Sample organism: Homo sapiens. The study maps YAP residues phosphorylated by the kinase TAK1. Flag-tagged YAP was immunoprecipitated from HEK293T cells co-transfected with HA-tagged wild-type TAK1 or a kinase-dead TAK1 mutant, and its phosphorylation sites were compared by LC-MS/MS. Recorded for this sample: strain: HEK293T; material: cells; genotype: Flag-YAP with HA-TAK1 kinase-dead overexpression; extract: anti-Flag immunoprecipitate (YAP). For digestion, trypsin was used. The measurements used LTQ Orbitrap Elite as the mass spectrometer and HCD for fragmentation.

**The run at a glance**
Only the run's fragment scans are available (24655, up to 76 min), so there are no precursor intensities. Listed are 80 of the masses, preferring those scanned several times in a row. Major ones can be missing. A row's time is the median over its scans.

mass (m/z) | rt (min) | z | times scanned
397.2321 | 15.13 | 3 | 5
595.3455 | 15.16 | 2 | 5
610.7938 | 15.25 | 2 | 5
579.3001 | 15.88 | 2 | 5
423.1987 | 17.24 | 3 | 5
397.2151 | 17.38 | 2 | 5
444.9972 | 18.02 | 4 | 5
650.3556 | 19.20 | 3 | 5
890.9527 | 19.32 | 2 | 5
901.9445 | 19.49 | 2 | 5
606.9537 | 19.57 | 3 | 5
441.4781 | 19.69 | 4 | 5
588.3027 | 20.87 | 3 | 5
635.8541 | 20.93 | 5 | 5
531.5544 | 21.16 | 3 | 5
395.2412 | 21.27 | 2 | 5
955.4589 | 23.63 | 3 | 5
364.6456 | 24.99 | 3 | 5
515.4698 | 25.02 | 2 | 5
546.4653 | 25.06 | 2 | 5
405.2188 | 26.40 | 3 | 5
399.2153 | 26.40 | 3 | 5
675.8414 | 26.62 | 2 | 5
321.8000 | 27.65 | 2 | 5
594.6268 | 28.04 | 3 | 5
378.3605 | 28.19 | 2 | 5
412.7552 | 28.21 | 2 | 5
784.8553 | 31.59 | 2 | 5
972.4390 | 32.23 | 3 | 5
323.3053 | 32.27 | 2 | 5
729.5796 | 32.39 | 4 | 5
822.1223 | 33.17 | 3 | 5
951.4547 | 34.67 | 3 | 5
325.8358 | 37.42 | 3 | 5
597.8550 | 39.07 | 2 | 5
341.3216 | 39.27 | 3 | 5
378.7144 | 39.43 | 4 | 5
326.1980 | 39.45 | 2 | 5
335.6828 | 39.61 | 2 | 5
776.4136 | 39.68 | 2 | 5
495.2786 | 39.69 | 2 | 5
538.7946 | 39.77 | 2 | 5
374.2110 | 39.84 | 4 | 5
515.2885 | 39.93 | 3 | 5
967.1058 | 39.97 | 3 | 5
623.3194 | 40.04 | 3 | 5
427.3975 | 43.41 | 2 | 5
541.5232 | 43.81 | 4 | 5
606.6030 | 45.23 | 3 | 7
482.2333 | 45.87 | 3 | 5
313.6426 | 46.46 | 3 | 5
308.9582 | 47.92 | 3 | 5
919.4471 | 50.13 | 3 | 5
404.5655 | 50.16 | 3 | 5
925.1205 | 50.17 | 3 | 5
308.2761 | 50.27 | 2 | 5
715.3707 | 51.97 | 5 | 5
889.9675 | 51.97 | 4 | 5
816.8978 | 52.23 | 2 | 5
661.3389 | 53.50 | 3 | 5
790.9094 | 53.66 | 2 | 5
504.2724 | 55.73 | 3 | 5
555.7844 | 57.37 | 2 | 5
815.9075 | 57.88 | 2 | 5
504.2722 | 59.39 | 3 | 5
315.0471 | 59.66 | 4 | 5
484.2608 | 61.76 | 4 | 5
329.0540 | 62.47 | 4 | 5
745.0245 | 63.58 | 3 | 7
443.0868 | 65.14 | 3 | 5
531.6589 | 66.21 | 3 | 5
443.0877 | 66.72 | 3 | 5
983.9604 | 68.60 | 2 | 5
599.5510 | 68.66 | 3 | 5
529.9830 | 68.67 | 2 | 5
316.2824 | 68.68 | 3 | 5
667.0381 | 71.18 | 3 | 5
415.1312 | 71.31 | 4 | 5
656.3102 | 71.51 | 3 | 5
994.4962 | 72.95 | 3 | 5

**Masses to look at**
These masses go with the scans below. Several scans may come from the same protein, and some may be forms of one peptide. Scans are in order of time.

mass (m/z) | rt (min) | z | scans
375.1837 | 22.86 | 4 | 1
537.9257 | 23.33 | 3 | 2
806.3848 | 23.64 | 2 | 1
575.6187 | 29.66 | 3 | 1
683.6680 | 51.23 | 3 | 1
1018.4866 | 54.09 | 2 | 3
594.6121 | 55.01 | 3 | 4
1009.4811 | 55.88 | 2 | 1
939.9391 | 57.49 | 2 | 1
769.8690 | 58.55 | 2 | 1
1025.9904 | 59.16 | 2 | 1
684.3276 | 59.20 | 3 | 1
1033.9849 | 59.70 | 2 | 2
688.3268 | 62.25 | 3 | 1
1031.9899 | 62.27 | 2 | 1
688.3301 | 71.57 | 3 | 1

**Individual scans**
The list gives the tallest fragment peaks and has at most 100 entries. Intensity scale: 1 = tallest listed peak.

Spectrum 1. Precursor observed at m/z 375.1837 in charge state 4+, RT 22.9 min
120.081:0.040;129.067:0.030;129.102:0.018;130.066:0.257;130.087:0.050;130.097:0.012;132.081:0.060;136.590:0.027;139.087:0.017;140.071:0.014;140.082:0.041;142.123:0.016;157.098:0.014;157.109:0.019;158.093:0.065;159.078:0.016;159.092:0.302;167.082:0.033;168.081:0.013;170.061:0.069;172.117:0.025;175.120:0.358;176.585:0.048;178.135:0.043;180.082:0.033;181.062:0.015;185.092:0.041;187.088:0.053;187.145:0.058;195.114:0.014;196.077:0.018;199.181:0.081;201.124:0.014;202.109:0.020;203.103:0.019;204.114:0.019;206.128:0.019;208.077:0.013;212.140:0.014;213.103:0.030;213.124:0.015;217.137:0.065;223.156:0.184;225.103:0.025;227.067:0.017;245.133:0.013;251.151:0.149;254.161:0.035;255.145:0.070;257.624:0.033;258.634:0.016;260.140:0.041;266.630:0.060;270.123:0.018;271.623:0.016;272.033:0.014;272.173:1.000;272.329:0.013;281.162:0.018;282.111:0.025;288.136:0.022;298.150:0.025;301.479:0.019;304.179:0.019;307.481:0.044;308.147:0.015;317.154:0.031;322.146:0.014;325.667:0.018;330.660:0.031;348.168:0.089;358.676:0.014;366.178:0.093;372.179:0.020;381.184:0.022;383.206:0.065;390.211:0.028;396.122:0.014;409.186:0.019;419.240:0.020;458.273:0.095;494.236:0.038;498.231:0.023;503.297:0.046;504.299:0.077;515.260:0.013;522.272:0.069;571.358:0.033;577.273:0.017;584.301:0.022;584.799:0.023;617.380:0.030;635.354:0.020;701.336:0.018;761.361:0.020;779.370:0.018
Assigned peaks:
136.590  y2++
157.109  y1-H2O
158.093  y1-NH3
159.092  immonium W
175.120  y1
185.092  int. TT-H2O
203.103  int. TT
223.156  a2
251.151  b2
254.161  y2-H2O
255.145  y2-NH3
260.140  int. TW-CO
270.123  int. TW-H2O
272.173  y2
288.136  int. TW
298.150  b5++
348.168  b3-H2O
366.178  b3
494.236  b4
498.231  y4-NH3
515.260  y4
577.273  b5-H2O
701.336  y5
779.370  b7-H2O
Candidate sequences:
1) HIDQTTTWQDPR (0.99)
Protein: Transcriptional coactivator YAP1 (YAP1, P46937)

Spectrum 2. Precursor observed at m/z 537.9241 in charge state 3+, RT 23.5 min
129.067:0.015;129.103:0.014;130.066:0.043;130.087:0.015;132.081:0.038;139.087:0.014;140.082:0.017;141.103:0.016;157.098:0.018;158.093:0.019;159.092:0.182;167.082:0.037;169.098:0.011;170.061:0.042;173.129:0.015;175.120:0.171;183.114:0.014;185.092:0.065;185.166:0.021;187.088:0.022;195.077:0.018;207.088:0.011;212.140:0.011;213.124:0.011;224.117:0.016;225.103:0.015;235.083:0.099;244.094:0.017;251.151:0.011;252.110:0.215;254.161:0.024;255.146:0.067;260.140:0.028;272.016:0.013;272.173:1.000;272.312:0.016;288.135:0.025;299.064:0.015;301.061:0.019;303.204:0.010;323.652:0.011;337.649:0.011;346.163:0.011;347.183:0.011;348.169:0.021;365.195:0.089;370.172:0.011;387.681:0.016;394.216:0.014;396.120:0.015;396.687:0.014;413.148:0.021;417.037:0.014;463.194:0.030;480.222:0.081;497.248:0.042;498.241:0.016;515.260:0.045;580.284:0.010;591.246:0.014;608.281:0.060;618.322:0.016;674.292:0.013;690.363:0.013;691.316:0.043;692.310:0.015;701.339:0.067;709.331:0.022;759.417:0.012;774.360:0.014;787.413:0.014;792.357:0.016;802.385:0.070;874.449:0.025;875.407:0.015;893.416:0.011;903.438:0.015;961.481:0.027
Against scan 1, this peptide measures about 114.04 Da heavier. Recurring here: scan 1's y1, y2, y4 and y5. Moved by the same mass: scan 1's b2 to 365.195 (b3 here), b3 to 480.222 (b4 here), b4 to 608.281 (b5 here).
Assigned peaks:
158.093  y1-NH3
159.092  immonium W
175.120  y1
224.117  a2
235.083  b2-NH3
244.094  int. DQ
251.151  int. HI
252.110  b2
254.161  y2-H2O
255.146  y2-NH3
260.140  int. TW-CO
272.173  y2
288.135  int. TW
346.163  b6-H2O++
347.183  b3-H2O
348.169  b3-NH3
365.195  b3
370.172  y3-NH3
396.687  b7-H2O++
463.194  b4-NH3
480.222  b4
497.248  y4-H2O
515.260  y4
580.284  a5
608.281  b5
691.316  b6-H2O
701.339  y5
709.331  b6
802.385  y6
893.416  b8-H2O
903.438  y7
Candidate sequences:
1) NHIDQTTTWQDPR (0.99)
Protein: Transcriptional coactivator YAP1 (YAP1, P46937)

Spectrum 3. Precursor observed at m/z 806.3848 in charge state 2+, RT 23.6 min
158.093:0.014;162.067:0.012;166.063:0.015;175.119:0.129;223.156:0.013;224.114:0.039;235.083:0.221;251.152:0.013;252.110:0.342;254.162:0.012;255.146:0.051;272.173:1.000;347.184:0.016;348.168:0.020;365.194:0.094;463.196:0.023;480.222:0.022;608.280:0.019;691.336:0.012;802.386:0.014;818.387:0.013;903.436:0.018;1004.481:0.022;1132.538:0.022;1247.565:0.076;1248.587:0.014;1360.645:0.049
Same neutral mass as scan 2, in a different charge state and at about the same time. Shared peaks include scan 2's b2, b3, b4, b5, y1, y2, y6 and y7.
Assigned peaks:
158.093  y1-NH3
175.119  y1
223.156  int. HI-CO
224.114  a2
235.083  b2-NH3
251.152  int. HI
252.110  b2
254.162  y2-H2O
255.146  y2-NH3
272.173  y2
347.184  b3-H2O
348.168  b3-NH3
365.194  b3
463.196  b4-NH3
480.222  b4
608.280  b5
802.386  y6
903.436  y7
1004.481  y8
1132.538  y9
1247.565  y10
1360.645  y11
Candidate sequences:
1) NHIDQTTTWQDPR (0.99)
Protein: Transcriptional coactivator YAP1 (YAP1, P46937)

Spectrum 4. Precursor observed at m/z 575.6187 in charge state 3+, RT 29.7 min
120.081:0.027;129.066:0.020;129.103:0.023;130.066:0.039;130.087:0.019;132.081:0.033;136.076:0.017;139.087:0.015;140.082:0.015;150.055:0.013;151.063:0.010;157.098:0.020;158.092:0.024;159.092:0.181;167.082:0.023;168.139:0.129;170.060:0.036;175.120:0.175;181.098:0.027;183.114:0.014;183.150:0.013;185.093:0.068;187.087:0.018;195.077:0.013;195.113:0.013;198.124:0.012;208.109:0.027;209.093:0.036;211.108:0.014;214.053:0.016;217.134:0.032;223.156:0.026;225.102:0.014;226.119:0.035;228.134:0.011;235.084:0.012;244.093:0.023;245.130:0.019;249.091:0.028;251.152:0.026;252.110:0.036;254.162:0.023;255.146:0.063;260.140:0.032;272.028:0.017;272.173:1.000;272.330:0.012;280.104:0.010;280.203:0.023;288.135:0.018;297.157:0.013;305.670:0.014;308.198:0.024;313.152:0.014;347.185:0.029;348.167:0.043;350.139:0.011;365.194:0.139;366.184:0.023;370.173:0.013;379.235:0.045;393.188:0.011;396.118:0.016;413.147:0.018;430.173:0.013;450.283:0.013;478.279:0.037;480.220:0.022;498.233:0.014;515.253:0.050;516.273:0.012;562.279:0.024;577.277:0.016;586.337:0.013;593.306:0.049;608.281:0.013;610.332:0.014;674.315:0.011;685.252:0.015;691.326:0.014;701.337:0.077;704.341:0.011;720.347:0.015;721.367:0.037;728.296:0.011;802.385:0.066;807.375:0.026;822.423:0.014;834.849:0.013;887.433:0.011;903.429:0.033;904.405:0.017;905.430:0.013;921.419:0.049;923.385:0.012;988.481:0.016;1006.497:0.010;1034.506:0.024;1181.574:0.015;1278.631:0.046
Relative to scan 3, the neutral mass is about 113.08 Da heavier. The peaks in common include that scan's y1, y2, y6 and y7. Shifted by that mass: scan 3's b2 to 365.194 (b3 here), b3 to 478.279 (b4 here), b4 to 593.306 (b5 here), b5 to 721.367 (b6 here).
Assigned peaks:
158.092  y1-NH3
159.092  immonium W
175.120  y1
211.108  b2-NH3
223.156  int. HI-CO
228.134  b2
244.093  int. DQ
251.152  int. HI
252.110  int. NH
254.162  y2-H2O
255.146  y2-NH3
260.140  int. TW-CO
272.173  y2
288.135  int. TW
297.157  b5++
347.185  b3-H2O
348.167  b3-NH3
365.194  b3
370.173  y3-NH3
393.188  y6-NH3++
430.173  int. WQD
450.283  a4
478.279  b4
480.220  int. NHID
498.233  y4-NH3
515.253  y4
593.306  b5
701.337  y5
704.341  b6-NH3
721.367  b6
802.385  y6
822.423  b7
903.429  y7
1006.497  b9-H2O
Candidate sequences:
1) LNHIDQTTTWQDPR (0.99)
Protein: Transcriptional coactivator YAP1 (YAP1, P46937)

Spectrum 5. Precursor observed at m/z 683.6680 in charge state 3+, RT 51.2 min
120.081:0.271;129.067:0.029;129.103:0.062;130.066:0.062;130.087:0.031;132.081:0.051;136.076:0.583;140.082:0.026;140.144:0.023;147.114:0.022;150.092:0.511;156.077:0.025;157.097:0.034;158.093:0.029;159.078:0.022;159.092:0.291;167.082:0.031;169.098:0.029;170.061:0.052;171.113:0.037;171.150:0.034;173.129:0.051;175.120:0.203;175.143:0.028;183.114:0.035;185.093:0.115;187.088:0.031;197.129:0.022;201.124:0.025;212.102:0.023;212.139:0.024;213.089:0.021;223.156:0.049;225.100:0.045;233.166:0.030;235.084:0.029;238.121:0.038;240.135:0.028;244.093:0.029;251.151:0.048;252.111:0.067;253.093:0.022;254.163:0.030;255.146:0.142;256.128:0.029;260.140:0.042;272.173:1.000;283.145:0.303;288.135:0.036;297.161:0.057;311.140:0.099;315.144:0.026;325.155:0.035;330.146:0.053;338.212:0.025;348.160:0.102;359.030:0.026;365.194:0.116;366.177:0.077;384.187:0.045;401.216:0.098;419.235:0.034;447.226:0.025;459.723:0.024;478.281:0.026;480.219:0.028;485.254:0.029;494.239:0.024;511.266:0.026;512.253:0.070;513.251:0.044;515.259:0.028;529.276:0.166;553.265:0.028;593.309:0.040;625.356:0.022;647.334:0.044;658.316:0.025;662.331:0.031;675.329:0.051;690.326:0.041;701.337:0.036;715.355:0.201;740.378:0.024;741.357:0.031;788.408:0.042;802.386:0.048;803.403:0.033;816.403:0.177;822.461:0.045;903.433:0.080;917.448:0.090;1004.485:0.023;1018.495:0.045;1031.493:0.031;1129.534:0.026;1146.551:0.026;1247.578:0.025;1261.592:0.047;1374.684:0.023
Assigned peaks: -
Candidate sequences: no confident match

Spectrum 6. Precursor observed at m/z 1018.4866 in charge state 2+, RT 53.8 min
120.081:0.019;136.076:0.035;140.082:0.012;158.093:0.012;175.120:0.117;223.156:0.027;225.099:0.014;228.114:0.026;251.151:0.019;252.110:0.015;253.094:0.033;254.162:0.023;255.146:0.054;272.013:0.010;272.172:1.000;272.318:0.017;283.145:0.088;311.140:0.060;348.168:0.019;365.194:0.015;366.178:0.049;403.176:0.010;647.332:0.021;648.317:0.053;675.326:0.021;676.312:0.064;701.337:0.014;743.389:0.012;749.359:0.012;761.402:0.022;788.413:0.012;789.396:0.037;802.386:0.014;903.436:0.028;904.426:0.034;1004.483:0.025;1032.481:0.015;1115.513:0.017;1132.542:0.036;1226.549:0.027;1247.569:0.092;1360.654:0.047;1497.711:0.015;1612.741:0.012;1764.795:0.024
Compared with scan 4, this peptide measures about 311.12 Da heavier. The peaks in common include that scan's y1, y2, y5, y6 and y7. Moved by the same mass: that scan's b3 to 676.312 (b5 here), b4 to 789.396 (b6 here), b5 to 904.426 (b7 here), b6 to 1032.481 (b8 here).
Assigned peaks:
120.081  immonium F
136.076  immonium Y
158.093  y1-NH3
175.120  y1
223.156  int. HI-CO
225.099  int. N(+0.98)H-CO
251.151  int. HI
253.094  int. N(+0.98)H
254.162  y2-H2O
255.146  y2-NH3
272.172  y2
283.145  a2
311.140  b2
366.178  int. LN(+0.98)H
648.317  a5
676.312  b5
701.337  y5
749.359  y12++
761.402  a6
789.396  b6
802.386  y6
903.436  y7
904.426  b7
1004.483  y8
1032.481  b8
1115.513  b9-H2O
1132.542  y9
1247.569  y10
1360.654  y11
1497.711  y12
1612.741  y13
1764.795  b14
Candidate sequences:
1) YFLN(+0.98)HIDQTTTWQDPR (0.99)
Protein: Transcriptional coactivator YAP1 (YAP1, P46937)

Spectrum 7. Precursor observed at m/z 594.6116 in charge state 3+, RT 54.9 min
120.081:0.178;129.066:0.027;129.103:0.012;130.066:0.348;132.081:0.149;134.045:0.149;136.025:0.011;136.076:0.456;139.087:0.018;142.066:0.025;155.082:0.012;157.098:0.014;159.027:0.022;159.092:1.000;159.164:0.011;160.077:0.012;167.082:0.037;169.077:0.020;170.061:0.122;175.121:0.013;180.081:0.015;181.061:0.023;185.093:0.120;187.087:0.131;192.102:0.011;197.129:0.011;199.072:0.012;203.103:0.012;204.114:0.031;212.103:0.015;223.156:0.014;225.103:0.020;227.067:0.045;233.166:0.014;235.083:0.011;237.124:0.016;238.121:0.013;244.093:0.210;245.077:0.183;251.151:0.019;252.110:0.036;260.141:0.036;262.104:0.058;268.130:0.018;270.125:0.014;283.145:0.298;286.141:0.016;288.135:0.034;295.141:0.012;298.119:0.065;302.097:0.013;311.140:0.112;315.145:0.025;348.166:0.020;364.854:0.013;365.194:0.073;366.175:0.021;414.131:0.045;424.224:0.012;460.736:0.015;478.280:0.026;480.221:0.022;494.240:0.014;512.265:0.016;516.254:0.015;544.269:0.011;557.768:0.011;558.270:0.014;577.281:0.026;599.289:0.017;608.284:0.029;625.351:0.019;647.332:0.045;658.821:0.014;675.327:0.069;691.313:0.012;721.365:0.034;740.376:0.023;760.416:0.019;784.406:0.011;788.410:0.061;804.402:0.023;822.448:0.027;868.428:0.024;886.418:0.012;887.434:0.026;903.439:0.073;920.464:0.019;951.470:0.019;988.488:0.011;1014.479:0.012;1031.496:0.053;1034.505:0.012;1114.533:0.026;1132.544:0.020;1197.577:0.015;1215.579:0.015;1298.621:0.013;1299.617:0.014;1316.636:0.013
Assigned peaks:
120.081  immonium F
134.045  y1
136.076  immonium Y
159.092  immonium W
185.093  int. TT-H2O
203.103  int. TT
223.156  int. HI-CO
244.093  y2-H2O
245.077  y2-NH3
251.151  int. HI
252.110  int. NH
260.141  int. TW-CO
262.104  y2
270.125  int. TW-H2O
283.145  a2
288.135  int. TW
311.140  b2
315.145  int. WQ
365.194  int. LNH
366.175  int. HID
424.224  b3
478.280  int. LNHI
480.221  int. NHID
494.240  int. HIDQ
512.265  int. FLNH
516.254  b8++
557.768  b9-H2O++
558.270  b9-H2O++ isotope
647.332  a5
658.821  b11-H2O++
675.327  b5
760.416  a6
788.410  b6
886.418  b7-NH3
903.439  b7
1014.479  b8-NH3
1031.496  b8
1114.533  b9-H2O
1132.544  b9
1215.579  b10-H2O
1316.636  b11-H2O
Candidate sequences:
1) YFLNHIDQTTTWQD (0.99)
Protein: Transcriptional coactivator YAP1 (YAP1, P46937)

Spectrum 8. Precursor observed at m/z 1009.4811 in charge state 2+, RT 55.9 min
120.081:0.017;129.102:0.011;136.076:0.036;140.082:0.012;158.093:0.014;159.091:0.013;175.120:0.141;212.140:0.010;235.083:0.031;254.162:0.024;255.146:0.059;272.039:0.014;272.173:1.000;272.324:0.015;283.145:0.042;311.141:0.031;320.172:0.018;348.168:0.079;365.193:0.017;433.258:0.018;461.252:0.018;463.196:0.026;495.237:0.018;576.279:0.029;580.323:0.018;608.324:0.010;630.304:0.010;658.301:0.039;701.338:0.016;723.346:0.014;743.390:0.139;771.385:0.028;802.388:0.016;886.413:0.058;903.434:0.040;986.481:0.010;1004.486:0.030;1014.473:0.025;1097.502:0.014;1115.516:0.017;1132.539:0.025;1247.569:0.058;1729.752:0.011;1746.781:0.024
Relative to scan 6, this peptide measures about 18.01 Da lighter. Recurring here: that scan's y1, y2, y5, y6, y7, y8, y9 and y10. Shifted by that mass: scan 6's b5 to 658.301, b6 to 771.385, b7 to 886.413, b8 to 1014.473, b14 to 1746.781.
Assigned peaks:
120.081  immonium F
136.076  immonium Y
158.093  y1-NH3
159.091  immonium W
175.120  y1
235.083  int. N(-17.03)H
254.162  y2-H2O
255.146  y2-NH3
272.173  y2
283.145  a2
311.141  b2
348.168  int. LN(-17.03)H
461.252  int. LN(-17.03)HI
463.196  int. N(-17.03)HID
495.237  int. FLN(-17.03)H
630.304  a5
658.301  b5
701.338  y5
743.390  a6
771.385  b6
802.388  y6
886.413  b7
903.434  y7
986.481  y8-H2O
1004.486  y8
1014.473  b8
1097.502  b9-H2O
1115.516  b9
1132.539  y9
1247.569  y10
1729.752  b14-NH3
1746.781  b14
Candidate sequences:
1) YFLN(-17.03)HIDQTTTWQDPR (0.70)
Protein: Transcriptional coactivator YAP1 (YAP1, P46937), if the peptide is right

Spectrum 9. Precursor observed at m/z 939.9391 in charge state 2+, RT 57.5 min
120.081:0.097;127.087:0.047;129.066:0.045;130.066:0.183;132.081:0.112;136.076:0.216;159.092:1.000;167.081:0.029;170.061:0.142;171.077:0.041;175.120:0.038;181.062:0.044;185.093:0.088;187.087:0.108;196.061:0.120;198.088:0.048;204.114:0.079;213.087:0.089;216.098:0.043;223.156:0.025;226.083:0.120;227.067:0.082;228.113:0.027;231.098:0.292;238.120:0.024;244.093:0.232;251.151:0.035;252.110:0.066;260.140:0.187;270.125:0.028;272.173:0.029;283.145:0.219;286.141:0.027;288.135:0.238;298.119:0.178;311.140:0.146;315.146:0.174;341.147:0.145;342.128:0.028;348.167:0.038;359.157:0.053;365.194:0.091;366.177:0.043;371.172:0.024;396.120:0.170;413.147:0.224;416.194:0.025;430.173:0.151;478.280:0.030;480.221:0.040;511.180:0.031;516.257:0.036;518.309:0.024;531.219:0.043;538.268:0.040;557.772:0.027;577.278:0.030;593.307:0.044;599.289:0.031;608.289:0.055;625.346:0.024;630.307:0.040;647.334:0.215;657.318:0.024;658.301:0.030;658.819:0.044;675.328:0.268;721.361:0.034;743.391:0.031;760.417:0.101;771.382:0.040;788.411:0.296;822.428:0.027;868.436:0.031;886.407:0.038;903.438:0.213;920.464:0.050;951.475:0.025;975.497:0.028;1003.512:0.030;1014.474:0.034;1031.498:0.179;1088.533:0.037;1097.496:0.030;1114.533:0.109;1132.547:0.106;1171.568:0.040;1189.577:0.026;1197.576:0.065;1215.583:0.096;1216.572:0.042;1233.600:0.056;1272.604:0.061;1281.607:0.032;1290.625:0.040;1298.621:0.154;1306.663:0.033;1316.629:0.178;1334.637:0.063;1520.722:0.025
Compared with scan 7, this peptide measures about 97.05 Da heavier. Recurring here: that scan's b2, b5, b6, b7, b8, b8++ and b9. Moved by the same mass: scan 7's y1 to 231.098 (y2 here), y2 to 359.157 (y3 here).
Assigned peaks:
120.081  immonium F
136.076  immonium Y
159.092  immonium W
213.087  y2-H2O
216.098  int. DQ-CO
223.156  int. HI-CO
231.098  y2
244.093  int. DQ
251.151  int. HI
252.110  int. NH
260.140  int. TW-CO
270.125  int. TW-H2O
283.145  a2
288.135  int. TW
311.140  b2
315.146  int. WQ
341.147  y3-H2O
342.128  y3-NH3
359.157  y3
365.194  int. LNH
366.177  int. HID
416.194  int. TWQ
430.173  int. WQD
478.280  int. LNHI
480.221  int. NHID
516.257  b8++
531.219  int. TWQD
538.268  b4
557.772  b9-H2O++
608.289  b10-H2O++
647.334  a5
657.318  b5-H2O
658.301  b5-NH3
658.819  b11-H2O++
675.328  b5
760.417  a6
771.382  b6-NH3
788.411  b6
886.407  b7-NH3
903.438  b7
1014.474  b8-NH3
1031.498  b8
1114.533  b9-H2O
1132.547  b9
1215.583  b10-H2O
1216.572  b10-NH3
1233.600  b10
1316.629  b11-H2O
1334.637  b11
1520.722  b12
Candidate sequences:
1) YFLNHIDQTTTWQDP (0.99)
Protein: Transcriptional coactivator YAP1 (YAP1, P46937)

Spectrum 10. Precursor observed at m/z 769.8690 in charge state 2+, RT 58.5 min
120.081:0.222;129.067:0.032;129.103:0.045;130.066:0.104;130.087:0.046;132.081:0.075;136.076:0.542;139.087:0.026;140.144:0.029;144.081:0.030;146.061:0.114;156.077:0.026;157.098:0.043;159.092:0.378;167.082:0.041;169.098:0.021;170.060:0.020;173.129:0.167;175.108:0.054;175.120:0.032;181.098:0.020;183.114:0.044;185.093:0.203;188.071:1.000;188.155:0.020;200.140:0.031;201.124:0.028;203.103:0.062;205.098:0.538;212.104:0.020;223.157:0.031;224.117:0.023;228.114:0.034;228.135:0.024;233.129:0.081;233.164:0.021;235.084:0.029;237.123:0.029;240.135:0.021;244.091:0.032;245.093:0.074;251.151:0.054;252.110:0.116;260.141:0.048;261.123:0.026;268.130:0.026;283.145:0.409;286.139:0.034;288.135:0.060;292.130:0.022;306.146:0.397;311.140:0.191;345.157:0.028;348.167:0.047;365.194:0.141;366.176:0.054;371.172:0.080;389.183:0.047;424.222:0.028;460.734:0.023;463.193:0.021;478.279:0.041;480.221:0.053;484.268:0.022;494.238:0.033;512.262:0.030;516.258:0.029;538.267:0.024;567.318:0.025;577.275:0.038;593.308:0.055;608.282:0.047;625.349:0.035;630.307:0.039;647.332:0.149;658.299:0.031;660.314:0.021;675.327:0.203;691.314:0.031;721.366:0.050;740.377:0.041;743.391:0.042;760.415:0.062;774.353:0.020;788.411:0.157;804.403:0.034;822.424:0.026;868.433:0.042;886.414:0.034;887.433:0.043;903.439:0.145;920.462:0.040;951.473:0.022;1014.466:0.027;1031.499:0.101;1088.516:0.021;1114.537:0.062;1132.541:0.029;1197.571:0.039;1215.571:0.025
Against scan 7, the neutral mass is about 243.09 Da lighter. Shared peaks include that scan's b2, b3, b5, b6, b7, b8, b8++ and b9.
Assigned peaks:
120.081  immonium F
136.076  immonium Y
159.092  immonium W
175.108  int. TT-CO
185.093  int. TT-H2O
200.140  int. LN-CO
203.103  int. TT
205.098  y1
223.157  int. HI-CO
228.135  int. LN
244.091  int. DQ
251.151  int. HI
252.110  int. NH
283.145  a2
288.135  y2-H2O
306.146  y2
311.140  b2
365.194  int. LNH
366.176  int. HID
389.183  y3-H2O
424.222  b3
478.279  int. LNHI
480.221  int. NHID
494.238  int. HIDQ
512.262  int. FLNH
516.258  b8++
538.267  b4
647.332  a5
658.299  b5-NH3
675.327  b5
760.415  a6
788.411  b6
886.414  b7-NH3
903.439  b7
1014.466  b8-NH3
1031.499  b8
1114.537  b9-H2O
1132.541  b9
Candidate sequences:
1) YFLNHIDQTTTW (0.99)
Protein: Transcriptional coactivator YAP1 (YAP1, P46937)

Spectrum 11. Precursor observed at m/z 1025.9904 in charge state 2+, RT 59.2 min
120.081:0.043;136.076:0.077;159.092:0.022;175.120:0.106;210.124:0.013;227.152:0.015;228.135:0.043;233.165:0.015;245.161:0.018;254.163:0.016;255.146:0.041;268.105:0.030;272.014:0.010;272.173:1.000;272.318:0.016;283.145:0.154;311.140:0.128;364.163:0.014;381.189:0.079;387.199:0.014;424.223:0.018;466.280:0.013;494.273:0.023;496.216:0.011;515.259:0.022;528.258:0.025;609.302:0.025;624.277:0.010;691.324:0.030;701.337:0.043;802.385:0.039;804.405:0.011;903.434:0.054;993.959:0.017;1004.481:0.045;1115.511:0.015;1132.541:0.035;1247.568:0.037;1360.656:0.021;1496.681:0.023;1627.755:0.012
Relative to scan 6, this peptide measures about 15.01 Da heavier. Shared peaks include that scan's y2, y5, y6, y7, y8, y9, y10 and y11. Shifted by that mass: scan 6's b5 to 691.324, b6 to 804.405, y13 to 1627.755.
Assigned peaks:
120.081  immonium F
136.076  immonium Y
159.092  immonium W
175.120  y1
228.135  int. LN
254.163  y2-H2O
255.146  y2-NH3
268.105  int. NH(+15.99)
272.173  y2
283.145  a2
311.140  b2
381.189  int. LNH(+15.99)
387.199  y3
424.223  b3
494.273  int. LNH(+15.99)I
496.216  int. NH(+15.99)ID
515.259  y4
528.258  int. FLNH(+15.99)
691.324  b5
701.337  y5
802.385  y6
804.405  b6
903.434  y7
1004.481  y8
1115.511  y9-NH3
1132.541  y9
1247.568  y10
1360.656  y11
1496.681  y12-NH3
1627.755  y13
Candidate sequences:
1) YFLNH(+15.99)IDQTTTWQDPR (0.75)
Protein: Transcriptional coactivator YAP1 (YAP1, P46937), if the peptide is right

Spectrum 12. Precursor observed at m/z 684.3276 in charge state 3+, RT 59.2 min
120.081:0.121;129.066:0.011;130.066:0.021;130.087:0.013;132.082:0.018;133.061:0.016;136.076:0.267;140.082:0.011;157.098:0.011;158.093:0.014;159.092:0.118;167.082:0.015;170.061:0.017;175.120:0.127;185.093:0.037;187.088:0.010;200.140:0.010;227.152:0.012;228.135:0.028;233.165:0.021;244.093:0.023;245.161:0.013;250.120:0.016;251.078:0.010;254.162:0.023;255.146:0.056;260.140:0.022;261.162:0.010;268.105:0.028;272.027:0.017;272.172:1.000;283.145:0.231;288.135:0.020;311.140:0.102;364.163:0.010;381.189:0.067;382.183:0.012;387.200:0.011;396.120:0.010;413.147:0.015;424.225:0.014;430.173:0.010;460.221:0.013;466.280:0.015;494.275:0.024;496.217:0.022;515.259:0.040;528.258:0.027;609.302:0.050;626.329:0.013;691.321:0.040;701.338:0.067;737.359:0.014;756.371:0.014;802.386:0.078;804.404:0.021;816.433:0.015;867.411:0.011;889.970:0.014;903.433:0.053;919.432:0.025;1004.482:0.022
Relative to scan 6, the neutral mass is about 15.00 Da heavier. Shared peaks include that scan's b2, y1, y2, y5, y6, y7 and y8. Shifted by that mass: scan 6's b5 to 691.321, b6 to 804.404, b7 to 919.432.
Assigned peaks:
120.081  immonium F
136.076  immonium Y
158.093  y1-NH3
159.092  immonium W
175.120  y1
200.140  int. LN-CO
228.135  int. LN
233.165  int. FL-CO
244.093  int. DQ
254.162  y2-H2O
255.146  y2-NH3
260.140  int. TW-CO
261.162  int. FL
268.105  int. NH(+15.99)
272.172  y2
283.145  a2
288.135  int. TW
311.140  b2
381.189  int. LNH(+15.99)
387.200  y3
424.225  b3
430.173  int. WQD
460.221  b7++
494.275  int. LNH(+15.99)I
496.217  int. NH(+15.99)ID
515.259  y4
528.258  int. FLNH(+15.99)
691.321  b5
701.338  y5
802.386  y6
804.404  b6
903.433  y7
919.432  b7
1004.482  y8
Candidate sequences:
1) YFLNH(+15.99)IDQTTTWQDPR (0.75)
Protein: Transcriptional coactivator YAP1 (YAP1, P46937), if the peptide is right

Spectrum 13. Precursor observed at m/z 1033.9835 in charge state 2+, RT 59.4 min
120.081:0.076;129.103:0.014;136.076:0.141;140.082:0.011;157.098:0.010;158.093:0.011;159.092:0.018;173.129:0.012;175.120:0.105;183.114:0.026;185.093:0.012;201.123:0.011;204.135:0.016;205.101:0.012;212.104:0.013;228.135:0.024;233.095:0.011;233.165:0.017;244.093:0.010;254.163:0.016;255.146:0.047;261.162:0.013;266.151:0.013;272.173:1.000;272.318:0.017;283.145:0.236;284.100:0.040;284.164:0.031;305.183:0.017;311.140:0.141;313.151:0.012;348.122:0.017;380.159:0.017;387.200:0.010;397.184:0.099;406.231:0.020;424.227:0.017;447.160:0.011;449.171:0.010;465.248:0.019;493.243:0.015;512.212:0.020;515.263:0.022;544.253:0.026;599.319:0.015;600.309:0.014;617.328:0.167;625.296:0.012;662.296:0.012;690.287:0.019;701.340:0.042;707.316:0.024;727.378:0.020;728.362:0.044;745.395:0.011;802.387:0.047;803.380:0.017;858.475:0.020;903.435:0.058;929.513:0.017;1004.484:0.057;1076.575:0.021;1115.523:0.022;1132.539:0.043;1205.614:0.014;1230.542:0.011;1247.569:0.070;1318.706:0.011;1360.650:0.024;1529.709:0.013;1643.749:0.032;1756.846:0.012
Assigned peaks: -
Candidate sequences: no reliable match

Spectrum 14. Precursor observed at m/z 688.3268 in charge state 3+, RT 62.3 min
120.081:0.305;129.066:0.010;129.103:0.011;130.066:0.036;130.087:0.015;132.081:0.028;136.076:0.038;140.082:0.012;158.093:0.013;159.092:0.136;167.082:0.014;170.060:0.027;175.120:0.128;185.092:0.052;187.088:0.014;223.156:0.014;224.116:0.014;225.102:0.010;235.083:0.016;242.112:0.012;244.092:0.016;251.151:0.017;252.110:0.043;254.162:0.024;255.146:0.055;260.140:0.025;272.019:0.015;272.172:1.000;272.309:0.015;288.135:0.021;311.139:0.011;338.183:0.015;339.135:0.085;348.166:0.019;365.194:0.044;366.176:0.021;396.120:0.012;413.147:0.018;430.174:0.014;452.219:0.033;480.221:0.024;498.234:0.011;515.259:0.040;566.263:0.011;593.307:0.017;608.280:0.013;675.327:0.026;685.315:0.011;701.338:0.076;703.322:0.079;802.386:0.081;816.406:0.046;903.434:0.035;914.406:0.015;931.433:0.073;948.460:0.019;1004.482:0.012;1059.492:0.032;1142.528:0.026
Compared with scan 6, the neutral mass is about 27.00 Da heavier. The peaks in common include that scan's y1, y2, y5, y6, y7 and y8. Moved by the same mass: that scan's b5 to 703.322, b6 to 816.406, b7 to 931.433, b8 to 1059.492.
Assigned peaks:
120.081  immonium F
136.076  immonium Y
158.093  y1-NH3
159.092  immonium W
175.120  y1
223.156  int. HI-CO
224.116  int. NH-CO
244.092  int. DQ
251.151  int. HI
252.110  int. NH
254.162  y2-H2O
255.146  y2-NH3
260.140  int. TW-CO
272.172  y2
288.135  int. TW
311.139  a2
339.135  b2
365.194  int. LNH
366.176  int. HID
430.174  int. WQD
452.219  b3
480.221  int. NHID
498.234  y4-NH3
515.259  y4
566.263  b4
675.327  a5
685.315  b5-H2O
701.338  y5
703.322  b5
802.386  y6
816.406  b6
903.434  y7
914.406  b7-NH3
931.433  b7
1004.482  y8
1059.492  b8
1142.528  b9-H2O
Candidate sequences:
1) (+27.99)-YFLNHIDQTTTWQDPR (0.90)
Protein: Transcriptional coactivator YAP1 (YAP1, P46937)

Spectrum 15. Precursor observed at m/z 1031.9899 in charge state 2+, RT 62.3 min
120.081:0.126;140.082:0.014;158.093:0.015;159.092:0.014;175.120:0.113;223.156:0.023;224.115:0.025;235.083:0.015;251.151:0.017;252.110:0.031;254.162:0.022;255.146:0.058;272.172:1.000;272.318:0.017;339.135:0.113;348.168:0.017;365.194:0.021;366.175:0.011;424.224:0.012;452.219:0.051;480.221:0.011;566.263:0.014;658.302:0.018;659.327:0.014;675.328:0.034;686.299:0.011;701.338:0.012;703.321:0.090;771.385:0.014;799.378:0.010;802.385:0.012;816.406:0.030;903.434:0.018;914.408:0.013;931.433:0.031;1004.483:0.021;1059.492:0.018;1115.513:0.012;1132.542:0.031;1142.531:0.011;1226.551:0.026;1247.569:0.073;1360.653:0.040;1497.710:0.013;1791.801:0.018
Same neutral mass as scan 14, in a different charge state and at about the same time. Recurring here: that scan's b7, b8, y1, y2, y5, y6, y7 and y8.
Assigned peaks:
120.081  immonium F
158.093  y1-NH3
159.092  immonium W
175.120  y1
223.156  int. HI-CO
224.115  int. NH-CO
251.151  int. HI
252.110  int. NH
254.162  y2-H2O
255.146  y2-NH3
272.172  y2
339.135  b2
365.194  int. LNH
366.175  int. HID
424.224  a3
452.219  b3
480.221  int. NHID
566.263  b4
675.328  a5
686.299  b5-NH3
701.338  y5
703.321  b5
799.378  b6-NH3
802.385  y6
816.406  b6
903.434  y7
914.408  b7-NH3
931.433  b7
1004.483  y8
1059.492  b8
1115.513  y9-NH3
1132.542  y9
1142.531  b9-H2O
1247.569  y10
1360.653  y11
1497.710  y12
1791.801  b14
Candidate sequences:
1) (+27.99)-YFLNHIDQTTTWQDPR (0.85)
Protein: Transcriptional coactivator YAP1 (YAP1, P46937)

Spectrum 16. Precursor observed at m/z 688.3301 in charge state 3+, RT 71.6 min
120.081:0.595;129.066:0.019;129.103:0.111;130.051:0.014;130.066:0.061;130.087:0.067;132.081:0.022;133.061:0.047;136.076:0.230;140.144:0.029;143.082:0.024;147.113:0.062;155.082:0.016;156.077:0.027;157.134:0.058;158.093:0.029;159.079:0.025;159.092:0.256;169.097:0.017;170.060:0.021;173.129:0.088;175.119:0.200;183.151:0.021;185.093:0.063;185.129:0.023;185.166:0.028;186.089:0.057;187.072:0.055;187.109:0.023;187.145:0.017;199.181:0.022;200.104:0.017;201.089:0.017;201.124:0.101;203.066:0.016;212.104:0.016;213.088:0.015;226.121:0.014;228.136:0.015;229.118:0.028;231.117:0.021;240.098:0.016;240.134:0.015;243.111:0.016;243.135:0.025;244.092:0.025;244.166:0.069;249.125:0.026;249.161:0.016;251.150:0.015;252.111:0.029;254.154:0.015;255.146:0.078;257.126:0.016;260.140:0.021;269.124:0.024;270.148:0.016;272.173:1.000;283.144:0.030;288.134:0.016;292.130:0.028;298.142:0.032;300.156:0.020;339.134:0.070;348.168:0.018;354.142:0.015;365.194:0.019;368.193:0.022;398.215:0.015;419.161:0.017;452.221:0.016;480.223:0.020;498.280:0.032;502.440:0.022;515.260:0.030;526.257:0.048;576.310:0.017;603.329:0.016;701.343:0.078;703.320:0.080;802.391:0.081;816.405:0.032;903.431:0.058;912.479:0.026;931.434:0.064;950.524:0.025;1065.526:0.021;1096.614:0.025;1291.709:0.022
The same neutral mass as scan 15, in a different charge state, but 9 min later. The peaks in common include scan 15's b5, b6, b7, y1, y2, y5, y6 and y7.
Assigned peaks:
120.081  immonium F
136.076  immonium Y
158.093  y1-NH3
159.092  immonium W
175.119  y1
185.093  int. DP-CO
201.124  int. ID-CO
213.088  int. DP
228.136  int. LN
229.118  int. ID
244.092  int. DQ
249.125  y4-H2O++
251.150  int. HI
252.111  int. NH
255.146  y2-NH3
260.140  int. TW-CO
272.173  y2
288.134  int. TW
339.134  b2
365.194  int. LNH
452.221  b3
480.223  int. NHID
515.260  y4
701.343  y5
703.320  b5
802.391  y6
816.405  b6
903.431  y7
931.434  b7
Candidate sequences:
1) (+27.99)-YFLNHIDQTTTWQDPR (0.90)
Protein: Transcriptional coactivator YAP1 (YAP1, P46937)

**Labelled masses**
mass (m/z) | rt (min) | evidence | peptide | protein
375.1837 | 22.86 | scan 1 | HIDQTTTWQDPR | YAP1
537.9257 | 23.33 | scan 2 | NHIDQTTTWQDPR | YAP1
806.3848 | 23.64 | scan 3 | NHIDQTTTWQDPR | YAP1
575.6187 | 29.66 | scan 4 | LNHIDQTTTWQDPR | YAP1
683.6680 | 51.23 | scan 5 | unknown | -
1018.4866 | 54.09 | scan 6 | YFLN(+0.98)HIDQTTTWQDPR | YAP1
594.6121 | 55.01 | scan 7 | YFLNHIDQTTTWQD | YAP1
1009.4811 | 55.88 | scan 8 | YFLN(-17.03)HIDQTTTWQDPR (uncertain) | YAP1, if the peptide is right
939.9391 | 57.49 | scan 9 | YFLNHIDQTTTWQDP | YAP1
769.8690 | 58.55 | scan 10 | YFLNHIDQTTTW | YAP1
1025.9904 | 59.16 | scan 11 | YFLNH(+15.99)IDQTTTWQDPR (uncertain) | YAP1, if the peptide is right
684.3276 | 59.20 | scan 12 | YFLNH(+15.99)IDQTTTWQDPR (uncertain) | YAP1, if the peptide is right
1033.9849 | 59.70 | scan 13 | unknown | -
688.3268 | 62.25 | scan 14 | (+27.99)-YFLNHIDQTTTWQDPR | YAP1
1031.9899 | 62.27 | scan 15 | (+27.99)-YFLNHIDQTTTWQDPR | YAP1
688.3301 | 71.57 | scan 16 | (+27.99)-YFLNHIDQTTTWQDPR | YAP1

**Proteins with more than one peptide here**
- Scans 1, 2, 3, 4, 6, 7, 9, 10, 14, 15 and 16: 7 peptides of Transcriptional coactivator YAP1 (YAP1, P46937). These scans cover residues 188-203 of its 504 residues. Scans 8, 11 and 12 may belong here too.